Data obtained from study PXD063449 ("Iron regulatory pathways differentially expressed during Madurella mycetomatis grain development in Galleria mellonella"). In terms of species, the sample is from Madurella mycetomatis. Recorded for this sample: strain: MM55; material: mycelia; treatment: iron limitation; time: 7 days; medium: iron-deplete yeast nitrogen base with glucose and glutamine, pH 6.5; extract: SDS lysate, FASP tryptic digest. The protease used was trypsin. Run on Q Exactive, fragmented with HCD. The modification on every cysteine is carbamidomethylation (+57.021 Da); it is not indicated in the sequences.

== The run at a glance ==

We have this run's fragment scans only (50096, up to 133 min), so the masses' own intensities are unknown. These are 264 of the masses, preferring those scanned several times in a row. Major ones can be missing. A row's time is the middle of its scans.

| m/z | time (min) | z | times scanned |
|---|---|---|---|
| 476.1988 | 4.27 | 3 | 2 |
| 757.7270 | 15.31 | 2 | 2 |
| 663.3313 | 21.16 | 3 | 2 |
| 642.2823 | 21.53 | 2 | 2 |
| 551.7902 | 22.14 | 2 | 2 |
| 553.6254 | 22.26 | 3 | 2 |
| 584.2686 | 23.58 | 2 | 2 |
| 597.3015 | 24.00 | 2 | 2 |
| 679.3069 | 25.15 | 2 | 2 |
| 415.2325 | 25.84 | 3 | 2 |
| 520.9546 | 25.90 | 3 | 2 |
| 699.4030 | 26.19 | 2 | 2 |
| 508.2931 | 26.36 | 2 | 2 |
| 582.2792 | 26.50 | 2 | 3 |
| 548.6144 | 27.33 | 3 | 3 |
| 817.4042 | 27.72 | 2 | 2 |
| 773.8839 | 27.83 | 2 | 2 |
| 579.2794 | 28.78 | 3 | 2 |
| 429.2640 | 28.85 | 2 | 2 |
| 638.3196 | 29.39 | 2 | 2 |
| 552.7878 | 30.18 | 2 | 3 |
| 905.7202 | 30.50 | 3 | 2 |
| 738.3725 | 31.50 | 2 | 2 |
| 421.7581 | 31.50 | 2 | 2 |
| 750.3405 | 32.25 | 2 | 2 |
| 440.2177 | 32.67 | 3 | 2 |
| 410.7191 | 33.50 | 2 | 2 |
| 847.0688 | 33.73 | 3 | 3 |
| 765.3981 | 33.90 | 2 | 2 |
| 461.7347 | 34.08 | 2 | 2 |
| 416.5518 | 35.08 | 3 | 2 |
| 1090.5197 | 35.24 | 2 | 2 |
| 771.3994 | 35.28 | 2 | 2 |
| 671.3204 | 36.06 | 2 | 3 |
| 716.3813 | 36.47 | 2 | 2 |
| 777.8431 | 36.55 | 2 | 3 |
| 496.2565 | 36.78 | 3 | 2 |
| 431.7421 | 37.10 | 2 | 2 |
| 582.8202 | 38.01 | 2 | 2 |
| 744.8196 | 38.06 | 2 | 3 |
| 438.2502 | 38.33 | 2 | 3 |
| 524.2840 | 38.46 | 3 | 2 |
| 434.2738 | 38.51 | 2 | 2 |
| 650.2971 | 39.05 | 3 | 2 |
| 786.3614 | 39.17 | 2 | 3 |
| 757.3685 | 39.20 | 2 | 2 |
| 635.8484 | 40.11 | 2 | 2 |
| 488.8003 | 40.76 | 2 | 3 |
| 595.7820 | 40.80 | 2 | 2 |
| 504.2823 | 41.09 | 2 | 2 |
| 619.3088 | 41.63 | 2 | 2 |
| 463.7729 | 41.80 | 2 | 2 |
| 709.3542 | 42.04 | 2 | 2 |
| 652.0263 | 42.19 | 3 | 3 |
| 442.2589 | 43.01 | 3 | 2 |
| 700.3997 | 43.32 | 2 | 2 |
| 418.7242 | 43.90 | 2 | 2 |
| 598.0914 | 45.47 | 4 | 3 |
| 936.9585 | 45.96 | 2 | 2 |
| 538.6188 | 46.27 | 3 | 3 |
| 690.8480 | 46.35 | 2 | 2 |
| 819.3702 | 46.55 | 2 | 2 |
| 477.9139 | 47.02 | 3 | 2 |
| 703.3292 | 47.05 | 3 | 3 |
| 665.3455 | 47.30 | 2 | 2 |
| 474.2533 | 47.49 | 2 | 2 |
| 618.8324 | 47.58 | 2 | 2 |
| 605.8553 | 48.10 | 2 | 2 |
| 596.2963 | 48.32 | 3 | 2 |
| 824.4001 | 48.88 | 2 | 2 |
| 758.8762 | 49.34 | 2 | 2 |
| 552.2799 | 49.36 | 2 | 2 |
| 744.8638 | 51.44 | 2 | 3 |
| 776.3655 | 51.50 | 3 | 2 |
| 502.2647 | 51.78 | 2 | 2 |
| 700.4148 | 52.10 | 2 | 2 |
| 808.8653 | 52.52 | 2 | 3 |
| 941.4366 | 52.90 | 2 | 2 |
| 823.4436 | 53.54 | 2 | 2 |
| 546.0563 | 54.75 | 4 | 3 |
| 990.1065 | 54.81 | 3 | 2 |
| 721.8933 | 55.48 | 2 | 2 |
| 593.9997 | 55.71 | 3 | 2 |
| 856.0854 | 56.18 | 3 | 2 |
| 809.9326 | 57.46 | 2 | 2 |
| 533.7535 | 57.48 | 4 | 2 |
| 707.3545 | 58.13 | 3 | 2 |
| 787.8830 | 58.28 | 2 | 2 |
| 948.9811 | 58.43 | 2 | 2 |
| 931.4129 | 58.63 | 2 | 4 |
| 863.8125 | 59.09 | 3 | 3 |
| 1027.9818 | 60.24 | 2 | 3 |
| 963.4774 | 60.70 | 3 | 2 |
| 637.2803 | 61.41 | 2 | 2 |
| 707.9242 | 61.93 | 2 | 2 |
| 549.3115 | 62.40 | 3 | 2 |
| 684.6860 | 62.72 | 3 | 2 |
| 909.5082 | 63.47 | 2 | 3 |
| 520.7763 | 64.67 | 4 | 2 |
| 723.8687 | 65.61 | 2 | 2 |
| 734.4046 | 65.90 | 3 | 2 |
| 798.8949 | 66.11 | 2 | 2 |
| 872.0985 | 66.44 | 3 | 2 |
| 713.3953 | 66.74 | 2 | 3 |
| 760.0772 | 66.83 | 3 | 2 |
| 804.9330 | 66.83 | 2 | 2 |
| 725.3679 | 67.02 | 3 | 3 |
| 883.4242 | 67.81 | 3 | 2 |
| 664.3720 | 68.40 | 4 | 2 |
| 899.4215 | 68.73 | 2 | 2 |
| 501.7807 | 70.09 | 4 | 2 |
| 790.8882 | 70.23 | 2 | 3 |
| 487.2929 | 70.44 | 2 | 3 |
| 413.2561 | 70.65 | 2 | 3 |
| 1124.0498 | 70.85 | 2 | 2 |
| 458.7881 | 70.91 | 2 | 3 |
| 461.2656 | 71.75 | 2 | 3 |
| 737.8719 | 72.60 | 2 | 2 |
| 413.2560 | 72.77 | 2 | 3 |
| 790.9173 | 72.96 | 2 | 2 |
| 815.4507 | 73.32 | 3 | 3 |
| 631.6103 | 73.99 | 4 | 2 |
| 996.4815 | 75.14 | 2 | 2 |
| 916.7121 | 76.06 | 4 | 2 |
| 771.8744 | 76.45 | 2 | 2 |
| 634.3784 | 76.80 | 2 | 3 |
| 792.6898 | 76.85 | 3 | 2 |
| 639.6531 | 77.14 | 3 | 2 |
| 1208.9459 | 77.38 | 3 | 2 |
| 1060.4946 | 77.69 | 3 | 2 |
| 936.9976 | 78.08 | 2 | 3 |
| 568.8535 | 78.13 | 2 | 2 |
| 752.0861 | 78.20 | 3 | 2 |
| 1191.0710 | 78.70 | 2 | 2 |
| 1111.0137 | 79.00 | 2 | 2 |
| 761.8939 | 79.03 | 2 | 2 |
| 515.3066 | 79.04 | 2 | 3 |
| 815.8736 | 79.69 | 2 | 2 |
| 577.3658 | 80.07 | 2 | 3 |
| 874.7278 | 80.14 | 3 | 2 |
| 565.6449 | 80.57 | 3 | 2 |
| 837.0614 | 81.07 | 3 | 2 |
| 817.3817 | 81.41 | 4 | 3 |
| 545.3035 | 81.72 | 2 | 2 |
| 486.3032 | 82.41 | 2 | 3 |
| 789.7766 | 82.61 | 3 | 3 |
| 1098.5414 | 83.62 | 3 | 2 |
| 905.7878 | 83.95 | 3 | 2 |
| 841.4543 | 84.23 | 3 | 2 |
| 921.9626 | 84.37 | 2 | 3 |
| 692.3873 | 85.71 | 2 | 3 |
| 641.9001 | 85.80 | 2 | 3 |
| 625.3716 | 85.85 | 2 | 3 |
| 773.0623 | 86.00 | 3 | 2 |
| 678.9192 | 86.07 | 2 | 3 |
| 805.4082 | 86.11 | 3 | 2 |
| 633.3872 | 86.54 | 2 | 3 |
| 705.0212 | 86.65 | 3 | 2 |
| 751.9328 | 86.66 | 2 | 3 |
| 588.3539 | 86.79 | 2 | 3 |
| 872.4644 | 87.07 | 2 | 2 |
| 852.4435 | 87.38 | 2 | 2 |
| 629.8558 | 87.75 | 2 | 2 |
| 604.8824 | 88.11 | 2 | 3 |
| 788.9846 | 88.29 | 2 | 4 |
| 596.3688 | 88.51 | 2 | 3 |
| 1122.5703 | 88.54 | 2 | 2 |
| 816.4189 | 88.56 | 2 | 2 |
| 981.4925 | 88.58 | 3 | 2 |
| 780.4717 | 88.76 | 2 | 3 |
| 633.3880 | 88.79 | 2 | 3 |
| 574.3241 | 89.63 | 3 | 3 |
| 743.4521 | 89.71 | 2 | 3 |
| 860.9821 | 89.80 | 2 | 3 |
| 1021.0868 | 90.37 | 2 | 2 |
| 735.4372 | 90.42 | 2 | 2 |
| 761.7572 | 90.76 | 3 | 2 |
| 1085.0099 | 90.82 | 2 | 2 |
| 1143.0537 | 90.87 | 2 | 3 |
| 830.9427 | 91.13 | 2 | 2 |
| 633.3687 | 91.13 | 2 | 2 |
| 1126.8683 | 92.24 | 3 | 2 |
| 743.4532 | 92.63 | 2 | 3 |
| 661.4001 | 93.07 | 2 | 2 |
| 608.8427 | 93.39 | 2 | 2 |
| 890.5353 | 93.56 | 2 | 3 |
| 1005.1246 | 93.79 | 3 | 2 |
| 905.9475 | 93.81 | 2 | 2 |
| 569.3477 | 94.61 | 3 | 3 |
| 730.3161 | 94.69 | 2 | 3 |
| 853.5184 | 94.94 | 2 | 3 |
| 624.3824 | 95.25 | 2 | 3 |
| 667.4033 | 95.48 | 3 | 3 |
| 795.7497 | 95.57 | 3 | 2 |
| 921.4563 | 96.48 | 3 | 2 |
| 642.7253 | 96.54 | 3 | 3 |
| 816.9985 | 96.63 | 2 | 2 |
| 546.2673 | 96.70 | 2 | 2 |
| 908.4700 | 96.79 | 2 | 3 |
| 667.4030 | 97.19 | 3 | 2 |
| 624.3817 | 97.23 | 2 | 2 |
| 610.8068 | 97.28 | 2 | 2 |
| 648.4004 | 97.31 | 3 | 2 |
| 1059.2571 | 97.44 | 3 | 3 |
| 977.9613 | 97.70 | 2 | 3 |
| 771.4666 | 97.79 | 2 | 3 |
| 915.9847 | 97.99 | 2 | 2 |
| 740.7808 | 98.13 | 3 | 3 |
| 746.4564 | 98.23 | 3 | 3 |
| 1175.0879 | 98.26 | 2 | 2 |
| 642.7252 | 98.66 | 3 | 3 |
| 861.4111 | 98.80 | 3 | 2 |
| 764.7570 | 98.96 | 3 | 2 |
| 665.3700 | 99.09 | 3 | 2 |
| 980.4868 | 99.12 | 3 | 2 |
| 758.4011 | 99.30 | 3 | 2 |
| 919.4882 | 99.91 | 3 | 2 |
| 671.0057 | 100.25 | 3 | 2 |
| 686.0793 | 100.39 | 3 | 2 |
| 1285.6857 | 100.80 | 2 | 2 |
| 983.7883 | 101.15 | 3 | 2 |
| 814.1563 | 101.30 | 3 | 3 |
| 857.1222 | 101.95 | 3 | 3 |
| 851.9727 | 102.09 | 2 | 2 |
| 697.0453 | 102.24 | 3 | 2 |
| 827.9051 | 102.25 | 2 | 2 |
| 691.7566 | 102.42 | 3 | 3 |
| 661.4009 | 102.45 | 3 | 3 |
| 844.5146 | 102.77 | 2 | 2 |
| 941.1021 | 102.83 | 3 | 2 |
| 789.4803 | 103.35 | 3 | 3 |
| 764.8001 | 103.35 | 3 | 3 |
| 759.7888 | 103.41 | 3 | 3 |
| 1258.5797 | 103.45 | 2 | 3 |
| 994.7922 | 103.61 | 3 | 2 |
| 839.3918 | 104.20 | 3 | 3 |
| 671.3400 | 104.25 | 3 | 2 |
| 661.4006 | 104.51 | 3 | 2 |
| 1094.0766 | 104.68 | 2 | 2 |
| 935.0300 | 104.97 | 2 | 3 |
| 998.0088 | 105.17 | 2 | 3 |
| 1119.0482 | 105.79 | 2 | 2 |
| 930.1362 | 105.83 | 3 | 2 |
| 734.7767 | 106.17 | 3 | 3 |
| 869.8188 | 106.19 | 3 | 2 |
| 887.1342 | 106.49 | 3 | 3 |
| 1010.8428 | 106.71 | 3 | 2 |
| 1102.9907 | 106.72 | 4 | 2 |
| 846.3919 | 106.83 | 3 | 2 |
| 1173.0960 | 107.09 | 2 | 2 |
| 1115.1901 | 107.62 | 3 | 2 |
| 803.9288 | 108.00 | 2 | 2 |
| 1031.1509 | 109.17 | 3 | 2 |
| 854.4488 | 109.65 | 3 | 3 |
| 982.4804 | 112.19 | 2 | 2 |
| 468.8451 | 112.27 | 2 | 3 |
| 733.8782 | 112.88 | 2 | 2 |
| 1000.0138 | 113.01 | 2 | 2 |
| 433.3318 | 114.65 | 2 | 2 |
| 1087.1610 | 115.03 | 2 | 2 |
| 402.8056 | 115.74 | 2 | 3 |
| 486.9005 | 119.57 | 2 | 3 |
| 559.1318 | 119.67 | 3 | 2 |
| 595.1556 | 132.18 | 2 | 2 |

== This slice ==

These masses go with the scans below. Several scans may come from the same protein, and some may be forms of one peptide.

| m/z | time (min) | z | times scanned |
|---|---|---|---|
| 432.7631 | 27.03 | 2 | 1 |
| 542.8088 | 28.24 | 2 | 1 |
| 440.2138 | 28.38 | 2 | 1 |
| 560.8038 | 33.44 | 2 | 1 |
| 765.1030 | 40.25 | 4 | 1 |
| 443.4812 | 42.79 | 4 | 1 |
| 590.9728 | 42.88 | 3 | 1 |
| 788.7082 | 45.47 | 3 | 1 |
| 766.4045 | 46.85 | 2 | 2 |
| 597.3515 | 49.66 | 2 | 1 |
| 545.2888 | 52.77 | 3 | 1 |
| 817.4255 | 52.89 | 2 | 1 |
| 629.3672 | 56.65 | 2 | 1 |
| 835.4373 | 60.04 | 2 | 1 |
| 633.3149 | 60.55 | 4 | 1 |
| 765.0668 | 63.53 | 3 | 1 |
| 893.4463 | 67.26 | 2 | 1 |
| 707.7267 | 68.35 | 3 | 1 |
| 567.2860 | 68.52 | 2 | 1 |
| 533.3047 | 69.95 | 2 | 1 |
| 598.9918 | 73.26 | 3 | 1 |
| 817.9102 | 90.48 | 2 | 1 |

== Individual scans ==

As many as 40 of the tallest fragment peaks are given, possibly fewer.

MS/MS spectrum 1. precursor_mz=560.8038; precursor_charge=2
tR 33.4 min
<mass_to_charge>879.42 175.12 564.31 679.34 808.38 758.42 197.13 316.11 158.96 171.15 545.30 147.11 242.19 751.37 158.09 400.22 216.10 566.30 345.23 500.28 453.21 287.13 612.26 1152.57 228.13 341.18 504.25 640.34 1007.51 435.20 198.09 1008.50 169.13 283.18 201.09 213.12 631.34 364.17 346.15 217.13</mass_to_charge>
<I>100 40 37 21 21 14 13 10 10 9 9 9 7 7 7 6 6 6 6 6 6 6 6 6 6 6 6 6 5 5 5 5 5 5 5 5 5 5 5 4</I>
Top candidate: LKAEDFLER (almost certain, 99%)
From: Uncharacterized protein (MMYC01_208325, A0A175VY99)
Peak assignments: 158.09: y_1-NH3+, 175.12: y_1+, 201.09: AE internal, 213.12: b_4-NH3++, 242.19: b_2+, 287.13: y_2-NH3+, 316.11: AED internal, 400.22: y_3-NH3+, 504.25: y_8++, 564.31: y_4+, 679.34: y_5+, 808.38: y_6+, 879.42: y_7+, 1007.51: y_8+

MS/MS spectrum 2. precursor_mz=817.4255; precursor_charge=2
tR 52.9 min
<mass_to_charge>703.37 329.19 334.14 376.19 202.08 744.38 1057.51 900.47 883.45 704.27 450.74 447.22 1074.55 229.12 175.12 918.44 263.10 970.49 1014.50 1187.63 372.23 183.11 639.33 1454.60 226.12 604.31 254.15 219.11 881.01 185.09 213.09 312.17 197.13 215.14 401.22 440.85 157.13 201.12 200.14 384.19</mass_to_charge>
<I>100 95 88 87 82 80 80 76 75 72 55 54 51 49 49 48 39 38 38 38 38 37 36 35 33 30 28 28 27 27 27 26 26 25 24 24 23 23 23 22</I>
Top candidate: IDFALSSPFGGGRPGR (highly likely, 90%)
From: Uncharacterized protein (MMYC01_208325, A0A175VY99)
Peak assignments: 175.12: y_1+, 185.09: SP internal, 201.12: a_2+, 219.11: FA internal, 229.12: b_2+, 263.10: DF internal, 312.17: y_3-NH3+, 329.19: y_3+, 334.14: DFA internal, 376.19: b_3+, 447.22: b_4+, 450.74: y_9++, 639.33: y_7-NH3+, 703.37: y_14++, 883.45: y_9-NH3+, 900.47: y_9+, 970.49: y_10-NH3+, 1057.51: y_11-NH3+, 1074.55: y_11+, 1187.63: y_12+

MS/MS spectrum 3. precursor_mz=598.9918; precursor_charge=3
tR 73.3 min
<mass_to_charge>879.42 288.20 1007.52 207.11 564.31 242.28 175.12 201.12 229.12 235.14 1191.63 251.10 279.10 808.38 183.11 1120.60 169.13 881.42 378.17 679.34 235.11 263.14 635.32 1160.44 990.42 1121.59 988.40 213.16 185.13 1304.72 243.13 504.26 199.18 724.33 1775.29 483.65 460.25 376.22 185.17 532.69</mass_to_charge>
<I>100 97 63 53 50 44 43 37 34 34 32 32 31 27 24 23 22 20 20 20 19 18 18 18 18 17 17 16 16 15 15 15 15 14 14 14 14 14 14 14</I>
Against scan 1, this peptide measures about 674.36 Da heavier. Shared peaks include scan 1's y_1+, y_4+, y_5+, y_6+, y_7+, y_8+ and y_8++.
Top candidate: LDYVLALKAEDFLER (almost certain, 99%)
From: Uncharacterized protein (MMYC01_208325, A0A175VY99)
Peak assignments: 175.12: y_1+, 185.13: LA internal, 185.17: VL-CO internal, 201.12: a_2+, 213.16: VL internal, 229.12: b_2+, 235.14: YV-CO internal, 243.13: LE internal, 251.10: DY-CO internal, 263.14: YV internal, 279.10: DY internal, 376.22: YVL internal, 378.17: DYV internal, 504.26: y_8++, 564.31: y_4+, 679.34: y_5+, 808.38: y_6+, 879.42: y_7+, 1007.52: y_8+, 1120.60: y_9+, 1191.63: y_10+, 1304.72: y_11+

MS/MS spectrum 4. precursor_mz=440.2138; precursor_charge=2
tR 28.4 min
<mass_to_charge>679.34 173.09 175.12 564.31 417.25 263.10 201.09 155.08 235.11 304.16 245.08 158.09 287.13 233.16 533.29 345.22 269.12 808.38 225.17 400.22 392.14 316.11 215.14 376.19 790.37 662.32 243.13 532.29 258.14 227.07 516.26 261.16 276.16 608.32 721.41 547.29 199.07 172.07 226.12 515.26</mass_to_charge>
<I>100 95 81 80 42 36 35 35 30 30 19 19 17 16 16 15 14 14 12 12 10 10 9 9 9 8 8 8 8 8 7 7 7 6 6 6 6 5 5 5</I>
Compared with scan 1, the neutral mass is about 241.18 Da lighter. The peaks in common include scan 1's y_1+, y_4+, y_5+ and y_6+.
Top candidate: AEDFLER (almost certain, 99%)
From: Uncharacterized protein (MMYC01_208325, A0A175VY99)
Peak assignments: 158.09: y_1-NH3+, 173.09: a_2+, 175.12: y_1+, 201.09: b_2+, 215.14: LE-CO internal, 227.07: ED-H2O internal, 233.16: FL-CO internal, 235.11: DF-CO internal, 243.13: LE internal, 245.08: ED internal, 261.16: FL internal, 263.10: DF internal, 287.13: y_2-NH3+, 304.16: y_2+, 316.11: b_3+, 376.19: DFL internal, 392.14: EDF internal, 400.22: y_3-NH3+, 417.25: y_3+, 547.29: y_4-NH3+, 564.31: y_4+, 662.32: y_5-NH3+, 679.34: y_5+, 790.37: y_6-H2O+, 808.38: y_6+

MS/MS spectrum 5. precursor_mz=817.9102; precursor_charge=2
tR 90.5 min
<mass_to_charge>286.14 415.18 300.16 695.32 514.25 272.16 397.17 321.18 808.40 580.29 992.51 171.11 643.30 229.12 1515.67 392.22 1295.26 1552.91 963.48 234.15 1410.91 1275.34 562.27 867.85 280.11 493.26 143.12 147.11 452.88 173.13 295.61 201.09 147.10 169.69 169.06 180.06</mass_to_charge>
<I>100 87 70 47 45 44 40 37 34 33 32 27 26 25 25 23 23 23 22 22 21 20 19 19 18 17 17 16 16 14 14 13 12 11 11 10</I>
Top candidate: [Acetyl]-SGLDVEALLDSTASSK (almost certain, 99%)
From: RNA-binding protein rsd1 (MMYC01_201203, A0A175WFG6)
Peak assignments: 143.12: GL-CO internal, 147.11: y_1+, 169.06: b_2-H2O+, 171.11: GL internal, 201.09: EA internal, 229.12: LD internal, 234.15: y_2+, 272.16: a_3+, 286.14: GLD internal, 300.16: b_3+, 321.18: y_3+, 392.22: y_4+, 397.17: b_4-H2O+, 415.18: b_4+, 493.26: y_5+, 514.25: b_5+, 580.29: y_6+, 643.30: b_6+, 695.32: y_7+, 808.40: y_8+, 992.51: y_10+

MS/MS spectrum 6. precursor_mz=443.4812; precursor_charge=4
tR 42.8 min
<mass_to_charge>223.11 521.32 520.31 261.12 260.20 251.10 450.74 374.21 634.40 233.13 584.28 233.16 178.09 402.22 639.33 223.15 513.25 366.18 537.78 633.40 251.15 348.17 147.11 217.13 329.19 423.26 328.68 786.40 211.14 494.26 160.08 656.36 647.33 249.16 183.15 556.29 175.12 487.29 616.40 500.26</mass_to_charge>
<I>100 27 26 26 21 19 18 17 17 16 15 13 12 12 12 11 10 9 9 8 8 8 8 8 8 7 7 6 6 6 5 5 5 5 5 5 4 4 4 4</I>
Against scan 2, this peptide measures about 137.06 Da heavier. The peaks in common include scan 2's y_1+, y_3+ and y_9++. Shifted by that mass: scan 2's b_2+ to 366.18 (b_3+ here), b_3+ to 513.25 (b_4+ here), b_4+ to 584.28 (b_5+ here).
Top candidate: HIDFALSSPFGGGRPGR (almost certain, 99%)
From: Uncharacterized protein (MMYC01_208325, A0A175VY99)
Peak assignments: 175.12: y_1+, 223.15: a_2+, 251.15: b_2+, 328.68: y_7++, 329.19: y_3+, 348.17: b_3-H2O+, 366.18: b_3+, 402.22: y_8++, 450.74: y_9++, 494.26: y_10++, 513.25: b_4+, 537.78: y_11++, 556.29: a_5+, 584.28: b_5+, 639.33: y_7-NH3+, 656.36: y_7+, 786.40: y_8-NH3+

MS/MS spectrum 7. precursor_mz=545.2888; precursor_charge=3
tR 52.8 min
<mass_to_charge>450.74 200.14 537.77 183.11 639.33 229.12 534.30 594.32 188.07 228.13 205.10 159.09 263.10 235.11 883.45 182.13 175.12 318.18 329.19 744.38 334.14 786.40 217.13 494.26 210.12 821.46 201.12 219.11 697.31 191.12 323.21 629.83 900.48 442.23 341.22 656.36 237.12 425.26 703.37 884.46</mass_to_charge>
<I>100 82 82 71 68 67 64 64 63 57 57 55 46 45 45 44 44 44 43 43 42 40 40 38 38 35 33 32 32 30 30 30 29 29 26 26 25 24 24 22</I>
Same neutral mass as scan 2, in a different charge state and at about the same time. Recurring here: that scan's b_2+, y_1+, y_3+, y_9+, y_9++ and y_14++.
Top candidate: IDFALSSPFGGGRPGR (almost certain, 99%)
From: Uncharacterized protein (MMYC01_208325, A0A175VY99)
Peak assignments: 175.12: y_1+, 191.12: FA-CO internal, 201.12: a_2+, 205.10: FG internal, 219.11: FA internal, 229.12: b_2+, 235.11: DF-CO internal, 263.10: DF internal, 329.19: y_3+, 334.14: DFA internal, 442.23: y_9-NH3++, 450.74: y_9++, 494.26: y_10++, 537.77: y_11++, 594.32: y_12++, 629.83: y_13++, 639.33: y_7-NH3+, 656.36: y_7+, 703.37: y_14++, 786.40: y_8-NH3+, 883.45: y_9-NH3+, 900.48: y_9+

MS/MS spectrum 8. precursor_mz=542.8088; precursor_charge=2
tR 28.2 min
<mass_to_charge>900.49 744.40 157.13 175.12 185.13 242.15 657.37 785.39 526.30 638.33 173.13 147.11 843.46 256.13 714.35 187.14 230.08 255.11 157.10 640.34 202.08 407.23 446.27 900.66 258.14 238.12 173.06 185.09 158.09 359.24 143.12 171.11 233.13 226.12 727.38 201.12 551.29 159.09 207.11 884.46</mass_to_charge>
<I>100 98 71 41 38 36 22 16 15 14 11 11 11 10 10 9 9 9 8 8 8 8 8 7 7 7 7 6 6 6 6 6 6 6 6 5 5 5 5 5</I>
Top candidate: unidentified

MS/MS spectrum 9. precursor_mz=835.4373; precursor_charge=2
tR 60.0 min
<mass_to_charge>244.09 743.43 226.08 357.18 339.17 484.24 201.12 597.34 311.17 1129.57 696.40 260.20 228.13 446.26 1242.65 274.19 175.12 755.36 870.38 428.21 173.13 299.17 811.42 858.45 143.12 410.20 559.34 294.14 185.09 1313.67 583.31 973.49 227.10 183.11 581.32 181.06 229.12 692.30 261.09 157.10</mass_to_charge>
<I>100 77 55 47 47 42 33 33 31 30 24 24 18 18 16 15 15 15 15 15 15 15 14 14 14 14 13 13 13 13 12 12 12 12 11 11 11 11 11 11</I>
Top candidate: ENIALGVDDPSLADIK (almost certain, 99%)
From: Leptomycin B resistance protein pmd1 (MMYC01_203082, A0A175WCN2)
Peak assignments: 157.10: GV internal, 173.13: SL-CO internal, 183.11: SL-H2O internal, 185.09: PS internal, 201.12: SL internal, 226.08: b_2-H2O+, 228.13: NI internal, 229.12: DI internal, 244.09: b_2+, 260.20: y_2+, 299.17: NIA internal, 339.17: b_3-H2O+, 357.18: b_3+, 410.20: b_4-H2O+, 428.21: b_4+, 446.26: y_4+, 559.34: y_5+, 743.43: y_7+, 858.45: y_8+, 973.49: y_9+, 1129.57: y_11+, 1242.65: y_12+

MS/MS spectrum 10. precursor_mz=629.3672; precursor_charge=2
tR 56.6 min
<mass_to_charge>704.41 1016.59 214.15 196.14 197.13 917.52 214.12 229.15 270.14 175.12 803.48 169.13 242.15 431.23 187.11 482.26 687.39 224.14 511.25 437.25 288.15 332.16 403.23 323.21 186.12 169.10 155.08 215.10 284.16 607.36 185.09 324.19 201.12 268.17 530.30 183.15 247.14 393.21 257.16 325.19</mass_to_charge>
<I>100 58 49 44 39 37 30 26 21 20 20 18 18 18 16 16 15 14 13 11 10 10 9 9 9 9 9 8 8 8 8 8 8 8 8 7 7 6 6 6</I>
Top candidate: QIVNVPSFVVR (almost certain, 99%)
From: Uncharacterized protein (MMYC01_208325, A0A175VY99)
Peak assignments: 169.13: VP-CO internal, 175.12: y_1+, 185.09: PS internal, 186.12: VN-CO internal, 197.13: VP internal, 214.12: VN internal, 214.15: a_2+, 224.14: b_2-H2O+, 242.15: b_2+, 247.14: FV internal, 257.16: y_2-NH3+, 284.16: VPS internal, 323.21: b_3-H2O+, 324.19: b_3-NH3+, 332.16: PSF internal, 431.23: VPSF internal, 437.25: b_4-H2O+, 530.30: PSFVV internal, 607.36: y_5+, 687.39: y_6-NH3+, 704.41: y_6+, 803.48: y_7+, 917.52: y_8+, 1016.59: y_9+

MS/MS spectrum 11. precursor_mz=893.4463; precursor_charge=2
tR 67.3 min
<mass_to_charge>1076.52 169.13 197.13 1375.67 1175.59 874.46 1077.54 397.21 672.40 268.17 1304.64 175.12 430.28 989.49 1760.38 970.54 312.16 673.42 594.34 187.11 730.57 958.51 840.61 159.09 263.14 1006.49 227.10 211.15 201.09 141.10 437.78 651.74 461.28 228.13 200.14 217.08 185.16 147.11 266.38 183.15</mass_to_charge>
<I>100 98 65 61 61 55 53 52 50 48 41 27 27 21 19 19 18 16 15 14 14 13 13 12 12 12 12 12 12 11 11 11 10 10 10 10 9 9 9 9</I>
Top candidate: DVPVAEVSDSDIEAALR (almost certain, 99%)
From: Leptomycin B resistance protein pmd1 (MMYC01_203082, A0A175WCN2)
Peak assignments: 169.13: VP-CO internal, 175.12: y_1+, 187.11: a_2+, 197.13: VP internal, 201.09: AE internal, 268.17: PVA internal, 312.16: b_3+, 397.21: PVAE internal, 430.28: y_4+, 672.40: y_6+, 874.46: y_8+, 989.49: y_9+, 1076.52: y_10+, 1175.59: y_11+, 1304.64: y_12+, 1375.67: y_13+

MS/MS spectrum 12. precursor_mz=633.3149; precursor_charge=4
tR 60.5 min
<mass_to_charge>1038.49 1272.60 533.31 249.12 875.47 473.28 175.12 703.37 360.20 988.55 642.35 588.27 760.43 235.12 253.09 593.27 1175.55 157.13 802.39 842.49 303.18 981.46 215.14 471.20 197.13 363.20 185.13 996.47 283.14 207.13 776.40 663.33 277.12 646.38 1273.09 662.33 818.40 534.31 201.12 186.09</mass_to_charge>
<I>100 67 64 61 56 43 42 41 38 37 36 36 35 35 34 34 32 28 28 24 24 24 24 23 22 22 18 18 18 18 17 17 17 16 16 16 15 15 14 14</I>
Top candidate: IAFAHDFITELPHGYDTEIGQR (almost certain, 99%)
From: Leptomycin B resistance protein pmd1 (MMYC01_203082, A0A175WCN2)
Peak assignments: 157.13: a_2+, 175.12: y_1+, 185.13: b_2+, 186.09: GQ internal, 197.13: IT-H2O internal, 207.13: PH-CO internal, 215.14: IT internal, 235.12: PH internal, 253.09: HD internal, 303.18: y_2+, 360.20: y_3+, 471.20: FAHD internal, 473.28: y_4+, 588.27: y_10++, 703.37: y_6+, 802.39: b_7+, 818.40: y_7+, 981.46: y_8+, 1038.49: y_9+, 1175.55: y_10+, 1272.60: y_11+

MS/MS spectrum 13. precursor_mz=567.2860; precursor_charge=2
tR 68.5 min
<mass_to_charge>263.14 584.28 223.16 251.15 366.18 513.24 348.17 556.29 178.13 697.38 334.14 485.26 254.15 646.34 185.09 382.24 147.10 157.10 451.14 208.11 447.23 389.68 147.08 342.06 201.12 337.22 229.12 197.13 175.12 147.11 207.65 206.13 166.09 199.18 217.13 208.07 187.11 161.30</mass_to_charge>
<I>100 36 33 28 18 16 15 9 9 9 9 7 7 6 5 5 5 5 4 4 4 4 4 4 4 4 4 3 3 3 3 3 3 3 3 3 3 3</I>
Relative to scan 6, the neutral mass is about 637.34 Da lighter. Recurring here: scan 6's b_2+, b_3+, b_4+ and b_5+.
Top candidate: HIDFALSSPF (almost certain, 99%)
From: Uncharacterized protein (MMYC01_208325, A0A175VY99)
Peak assignments: 157.10: SP-CO internal, 166.09: y_1+, 185.09: SP internal, 201.12: LS internal, 223.16: a_2+, 229.12: ID internal, 251.15: b_2+, 263.14: y_2+, 334.14: DFA internal, 348.17: b_3-H2O+, 366.18: b_3+, 513.24: b_4+, 556.29: a_5+, 584.28: b_5+

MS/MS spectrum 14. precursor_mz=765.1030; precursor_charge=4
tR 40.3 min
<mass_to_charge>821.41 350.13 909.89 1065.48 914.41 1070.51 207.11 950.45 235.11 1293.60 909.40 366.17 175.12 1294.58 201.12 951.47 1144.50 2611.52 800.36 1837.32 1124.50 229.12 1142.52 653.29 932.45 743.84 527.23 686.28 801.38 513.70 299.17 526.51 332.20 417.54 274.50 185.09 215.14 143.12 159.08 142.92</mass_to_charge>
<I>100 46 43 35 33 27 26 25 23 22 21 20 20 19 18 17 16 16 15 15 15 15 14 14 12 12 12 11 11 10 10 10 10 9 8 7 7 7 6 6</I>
Top candidate: AGGRDNDKGTGASALDDTDVAGVNFNNYSR (highly likely, 90%)
From: RNA-binding protein rsd1 (MMYC01_201203, A0A175WFG6)
Peak assignments: 175.12: y_1+, 527.23: y_9-NH3++, 653.29: y_5+, 686.28: b_7+, 743.84: b_16++, 800.36: y_6+, 909.40: b_19++, 914.41: y_7+, 1070.51: y_9+, 1124.50: y_10-NH3+

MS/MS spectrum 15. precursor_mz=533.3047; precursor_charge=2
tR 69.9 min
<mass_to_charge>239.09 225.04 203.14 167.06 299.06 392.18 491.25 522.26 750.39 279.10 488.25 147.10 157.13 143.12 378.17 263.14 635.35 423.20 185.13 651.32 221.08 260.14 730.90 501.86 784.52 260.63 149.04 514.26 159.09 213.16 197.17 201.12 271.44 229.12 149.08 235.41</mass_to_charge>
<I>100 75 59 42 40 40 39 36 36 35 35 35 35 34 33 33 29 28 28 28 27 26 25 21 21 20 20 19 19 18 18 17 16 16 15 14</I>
Top candidate: MKLDYVLAL (almost certain, 99%)
From: Uncharacterized protein (MMYC01_208325, A0A175VY99)
Peak assignments: 185.13: y_2-H2O+, 203.14: y_2+, 260.14: b_2+, 488.25: b_4+, 651.32: b_5+, 750.39: b_6+

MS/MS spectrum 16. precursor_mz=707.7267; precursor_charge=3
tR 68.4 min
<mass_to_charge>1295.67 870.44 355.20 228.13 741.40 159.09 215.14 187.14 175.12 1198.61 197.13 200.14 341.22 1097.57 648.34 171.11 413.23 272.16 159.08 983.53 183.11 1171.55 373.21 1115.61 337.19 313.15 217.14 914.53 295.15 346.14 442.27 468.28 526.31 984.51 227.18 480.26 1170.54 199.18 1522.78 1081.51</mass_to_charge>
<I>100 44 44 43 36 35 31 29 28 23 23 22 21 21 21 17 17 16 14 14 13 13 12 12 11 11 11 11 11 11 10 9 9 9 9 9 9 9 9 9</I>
Top candidate: no peptide assigned

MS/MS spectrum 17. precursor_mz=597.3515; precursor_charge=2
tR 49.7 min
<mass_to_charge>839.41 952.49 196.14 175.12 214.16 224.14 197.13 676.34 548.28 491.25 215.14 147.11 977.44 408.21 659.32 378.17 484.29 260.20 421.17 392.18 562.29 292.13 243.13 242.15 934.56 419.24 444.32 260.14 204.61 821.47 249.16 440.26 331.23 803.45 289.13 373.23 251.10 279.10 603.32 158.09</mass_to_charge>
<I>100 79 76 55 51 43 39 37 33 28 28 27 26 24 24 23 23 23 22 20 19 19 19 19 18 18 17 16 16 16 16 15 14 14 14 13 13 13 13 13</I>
Top candidate: MKLDYVLALK (highly likely, 90%)
From: Uncharacterized protein (MMYC01_208325, A0A175VY99)
Peak assignments: 147.11: y_1+, 260.14: b_2+, 260.20: y_2+, 331.23: y_3+, 373.23: b_3+, 444.32: y_4+, 821.47: y_7+, 934.56: y_8+

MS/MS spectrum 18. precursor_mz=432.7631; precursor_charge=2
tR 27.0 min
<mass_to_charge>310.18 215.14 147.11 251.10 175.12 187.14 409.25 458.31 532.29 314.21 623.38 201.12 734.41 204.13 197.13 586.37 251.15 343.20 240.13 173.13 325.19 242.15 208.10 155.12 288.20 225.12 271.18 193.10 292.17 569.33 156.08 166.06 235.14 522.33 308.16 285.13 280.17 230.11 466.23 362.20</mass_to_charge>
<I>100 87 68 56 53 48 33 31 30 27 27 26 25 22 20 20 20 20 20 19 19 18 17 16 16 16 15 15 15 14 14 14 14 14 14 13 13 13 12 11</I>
Top candidate: LQTLVYK (almost certain, 98%)
From: Uncharacterized protein (MMYC01_208325, A0A175VY99)
Peak assignments: 147.11: y_1+, 225.12: b_2-NH3+, 242.15: b_2+, 292.17: y_2-H2O+, 310.18: y_2+, 314.21: TLV internal, 325.19: b_3-H2O+, 343.20: b_3+, 409.25: y_3+, 522.33: y_4+, 623.38: y_5+, 734.41: y_6-NH3+

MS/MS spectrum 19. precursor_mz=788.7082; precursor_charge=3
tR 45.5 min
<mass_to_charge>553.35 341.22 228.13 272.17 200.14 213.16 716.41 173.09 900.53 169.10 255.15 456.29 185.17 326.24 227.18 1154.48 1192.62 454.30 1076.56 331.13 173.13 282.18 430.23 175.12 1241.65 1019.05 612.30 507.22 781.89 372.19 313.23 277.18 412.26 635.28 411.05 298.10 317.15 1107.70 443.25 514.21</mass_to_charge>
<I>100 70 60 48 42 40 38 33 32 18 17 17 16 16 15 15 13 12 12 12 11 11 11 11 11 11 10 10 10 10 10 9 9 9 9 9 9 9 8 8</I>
Top candidate: EGEDQNQDKQYEIAYPALPR (highly likely, 90%)
From: Adhesion defective protein 1 (MMYC01_202129, A0A175WAD9)
Peak assignments: 175.12: y_1+, 255.15: y_2-NH3+, 272.17: y_2+, 277.18: y_5++, 282.18: PAL internal, 298.10: b_3-H2O+, 372.19: QDK internal, 456.29: y_4+, 553.35: y_5+, 716.41: y_6+, 900.53: y_8+, 1154.48: b_10-H2O+

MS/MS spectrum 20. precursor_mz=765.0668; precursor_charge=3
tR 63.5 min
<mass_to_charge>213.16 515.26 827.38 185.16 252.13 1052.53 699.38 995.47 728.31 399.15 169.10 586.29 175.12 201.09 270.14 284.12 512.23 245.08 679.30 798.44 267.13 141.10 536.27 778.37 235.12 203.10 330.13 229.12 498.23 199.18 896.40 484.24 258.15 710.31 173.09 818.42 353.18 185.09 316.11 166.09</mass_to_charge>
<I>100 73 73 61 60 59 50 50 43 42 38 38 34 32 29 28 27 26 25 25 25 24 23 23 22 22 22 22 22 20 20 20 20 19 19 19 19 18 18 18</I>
Top candidate: AEELLWGKGPEDGLVLAPGADR (highly likely, 90%)
Peak assignments: 173.09: a_2+, 175.12: y_1+, 201.09: b_2+, 284.12: GPE internal, 330.13: b_3+, 399.15: GPED internal, 498.23: y_5-NH3+, 512.23: PEDGL internal, 515.26: y_5+, 586.29: y_6+, 699.38: y_7+, 798.44: y_8+

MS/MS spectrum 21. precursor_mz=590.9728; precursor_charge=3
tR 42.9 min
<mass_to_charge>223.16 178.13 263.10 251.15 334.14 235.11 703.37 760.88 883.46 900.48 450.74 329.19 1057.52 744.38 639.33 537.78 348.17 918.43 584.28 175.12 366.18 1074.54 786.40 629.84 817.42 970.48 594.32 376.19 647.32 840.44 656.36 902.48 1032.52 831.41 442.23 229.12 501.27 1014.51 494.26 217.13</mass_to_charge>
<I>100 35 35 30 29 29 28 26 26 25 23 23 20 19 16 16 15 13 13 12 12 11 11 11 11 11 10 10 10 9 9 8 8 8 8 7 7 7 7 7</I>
The same neutral mass as scan 6, in a different charge state and at about the same time. Recurring here: that scan's b_3+, b_5+, y_1+, y_3+, y_7+, y_9++, y_10++ and y_11++.
Top candidate: HIDFALSSPFGGGRPGR (almost certain, 99%)
From: Uncharacterized protein (MMYC01_208325, A0A175VY99)
Peak assignments: 175.12: y_1+, 223.16: a_2+, 229.12: ID internal, 235.11: DF-CO internal, 251.15: b_2+, 263.10: DF internal, 329.19: y_3+, 334.14: DFA internal, 348.17: b_3-H2O+, 366.18: b_3+, 376.19: IDF internal, 442.23: y_9-NH3++, 450.74: y_9++, 494.26: y_10++, 537.78: y_11++, 584.28: b_5+, 594.32: y_12++, 629.84: y_13++, 639.33: y_7-NH3+, 656.36: y_7+, 703.37: y_14++, 760.88: y_15++, 786.40: y_8-NH3+, 817.42: y_16++, 883.46: y_9-NH3+, 900.48: y_9+, 970.48: y_10-NH3+, 1057.52: y_11-NH3+, 1074.54: y_11+

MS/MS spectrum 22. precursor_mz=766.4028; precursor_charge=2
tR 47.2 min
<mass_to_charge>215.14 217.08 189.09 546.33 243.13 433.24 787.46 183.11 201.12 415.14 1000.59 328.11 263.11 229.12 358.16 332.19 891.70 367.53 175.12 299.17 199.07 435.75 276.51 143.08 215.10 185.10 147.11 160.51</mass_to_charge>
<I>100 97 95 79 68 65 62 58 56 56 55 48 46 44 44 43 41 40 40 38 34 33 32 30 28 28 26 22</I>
Top candidate: SEESVAAALQLTGQK (almost certain, 99%)
From: RNA-binding protein rsd1 (MMYC01_201203, A0A175WFG6)
Peak assignments: 143.08: AA internal, 147.11: y_1+, 189.09: a_2+, 199.07: b_2-H2O+, 215.14: LT internal, 217.08: b_2+, 328.11: b_3-H2O+, 332.19: y_3+, 415.14: b_4-H2O+, 433.24: y_4+, 546.33: y_5+, 787.46: y_7+, 1000.59: y_10+

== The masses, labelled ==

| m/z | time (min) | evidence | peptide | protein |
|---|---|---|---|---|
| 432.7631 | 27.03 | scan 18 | LQTLVYK | Uncharacterized protein (A0A175VY99) |
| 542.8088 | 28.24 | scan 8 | unassigned | - |
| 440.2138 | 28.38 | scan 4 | AEDFLER | Uncharacterized protein (A0A175VY99) |
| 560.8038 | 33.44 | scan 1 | LKAEDFLER | Uncharacterized protein (A0A175VY99) |
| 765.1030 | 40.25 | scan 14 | AGGRDNDKGTGASALDDTDVAGVNFNNYSR | RNA-binding protein rsd1 (A0A175WFG6) |
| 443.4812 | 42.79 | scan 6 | HIDFALSSPFGGGRPGR | Uncharacterized protein (A0A175VY99) |
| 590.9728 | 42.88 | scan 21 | HIDFALSSPFGGGRPGR | Uncharacterized protein (A0A175VY99) |
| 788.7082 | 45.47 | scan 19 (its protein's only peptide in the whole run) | EGEDQNQDKQYEIAYPALPR | Adhesion defective protein 1 (A0A175WAD9) (rests on one peptide) |
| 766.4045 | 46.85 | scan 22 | SEESVAAALQLTGQK | RNA-binding protein rsd1 (A0A175WFG6) |
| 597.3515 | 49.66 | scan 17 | MKLDYVLALK | Uncharacterized protein (A0A175VY99) |
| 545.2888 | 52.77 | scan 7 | IDFALSSPFGGGRPGR | Uncharacterized protein (A0A175VY99) |
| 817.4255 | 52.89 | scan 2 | IDFALSSPFGGGRPGR | Uncharacterized protein (A0A175VY99) |
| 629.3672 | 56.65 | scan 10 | QIVNVPSFVVR | Uncharacterized protein (A0A175VY99) |
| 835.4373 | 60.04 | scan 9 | ENIALGVDDPSLADIK | Leptomycin B resistance protein pmd1 (A0A175WCN2) |
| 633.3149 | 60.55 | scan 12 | IAFAHDFITELPHGYDTEIGQR | Leptomycin B resistance protein pmd1 (A0A175WCN2) |
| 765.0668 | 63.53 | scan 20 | AEELLWGKGPEDGLVLAPGADR | - |
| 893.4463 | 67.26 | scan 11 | DVPVAEVSDSDIEAALR | Leptomycin B resistance protein pmd1 (A0A175WCN2) |
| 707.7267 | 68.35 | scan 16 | unassigned | - |
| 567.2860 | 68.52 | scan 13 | HIDFALSSPF | Uncharacterized protein (A0A175VY99) |
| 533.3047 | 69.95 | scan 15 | MKLDYVLAL | Uncharacterized protein (A0A175VY99) |
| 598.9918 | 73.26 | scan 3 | LDYVLALKAEDFLER | Uncharacterized protein (A0A175VY99) |
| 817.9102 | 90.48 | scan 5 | [Acetyl]-SGLDVEALLDSTASSK | RNA-binding protein rsd1 (A0A175WFG6) |

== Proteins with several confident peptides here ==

- Scans 1, 2, 3, 4, 6, 7, 10, 13, 15, 17, 18 and 21: 10 peptides of Uncharacterized protein (MMYC01_208325, A0A175VY99). These scans cover residues 89-105, 107-113, 137-147 and 153-169 of its 191 residues.
- Scans 5, 14 and 22: 3 peptides of RNA-binding protein rsd1 (MMYC01_201203, A0A175WFG6). These scans cover residues 2-17, 230-244 and 398-427 of its 565 residues.
- Scans 9, 11 and 12: 3 peptides of Leptomycin B resistance protein pmd1 (MMYC01_203082, A0A175WCN2). These scans cover residues 513-534, 1133-1148 and 1156-1172 of its 1301 residues.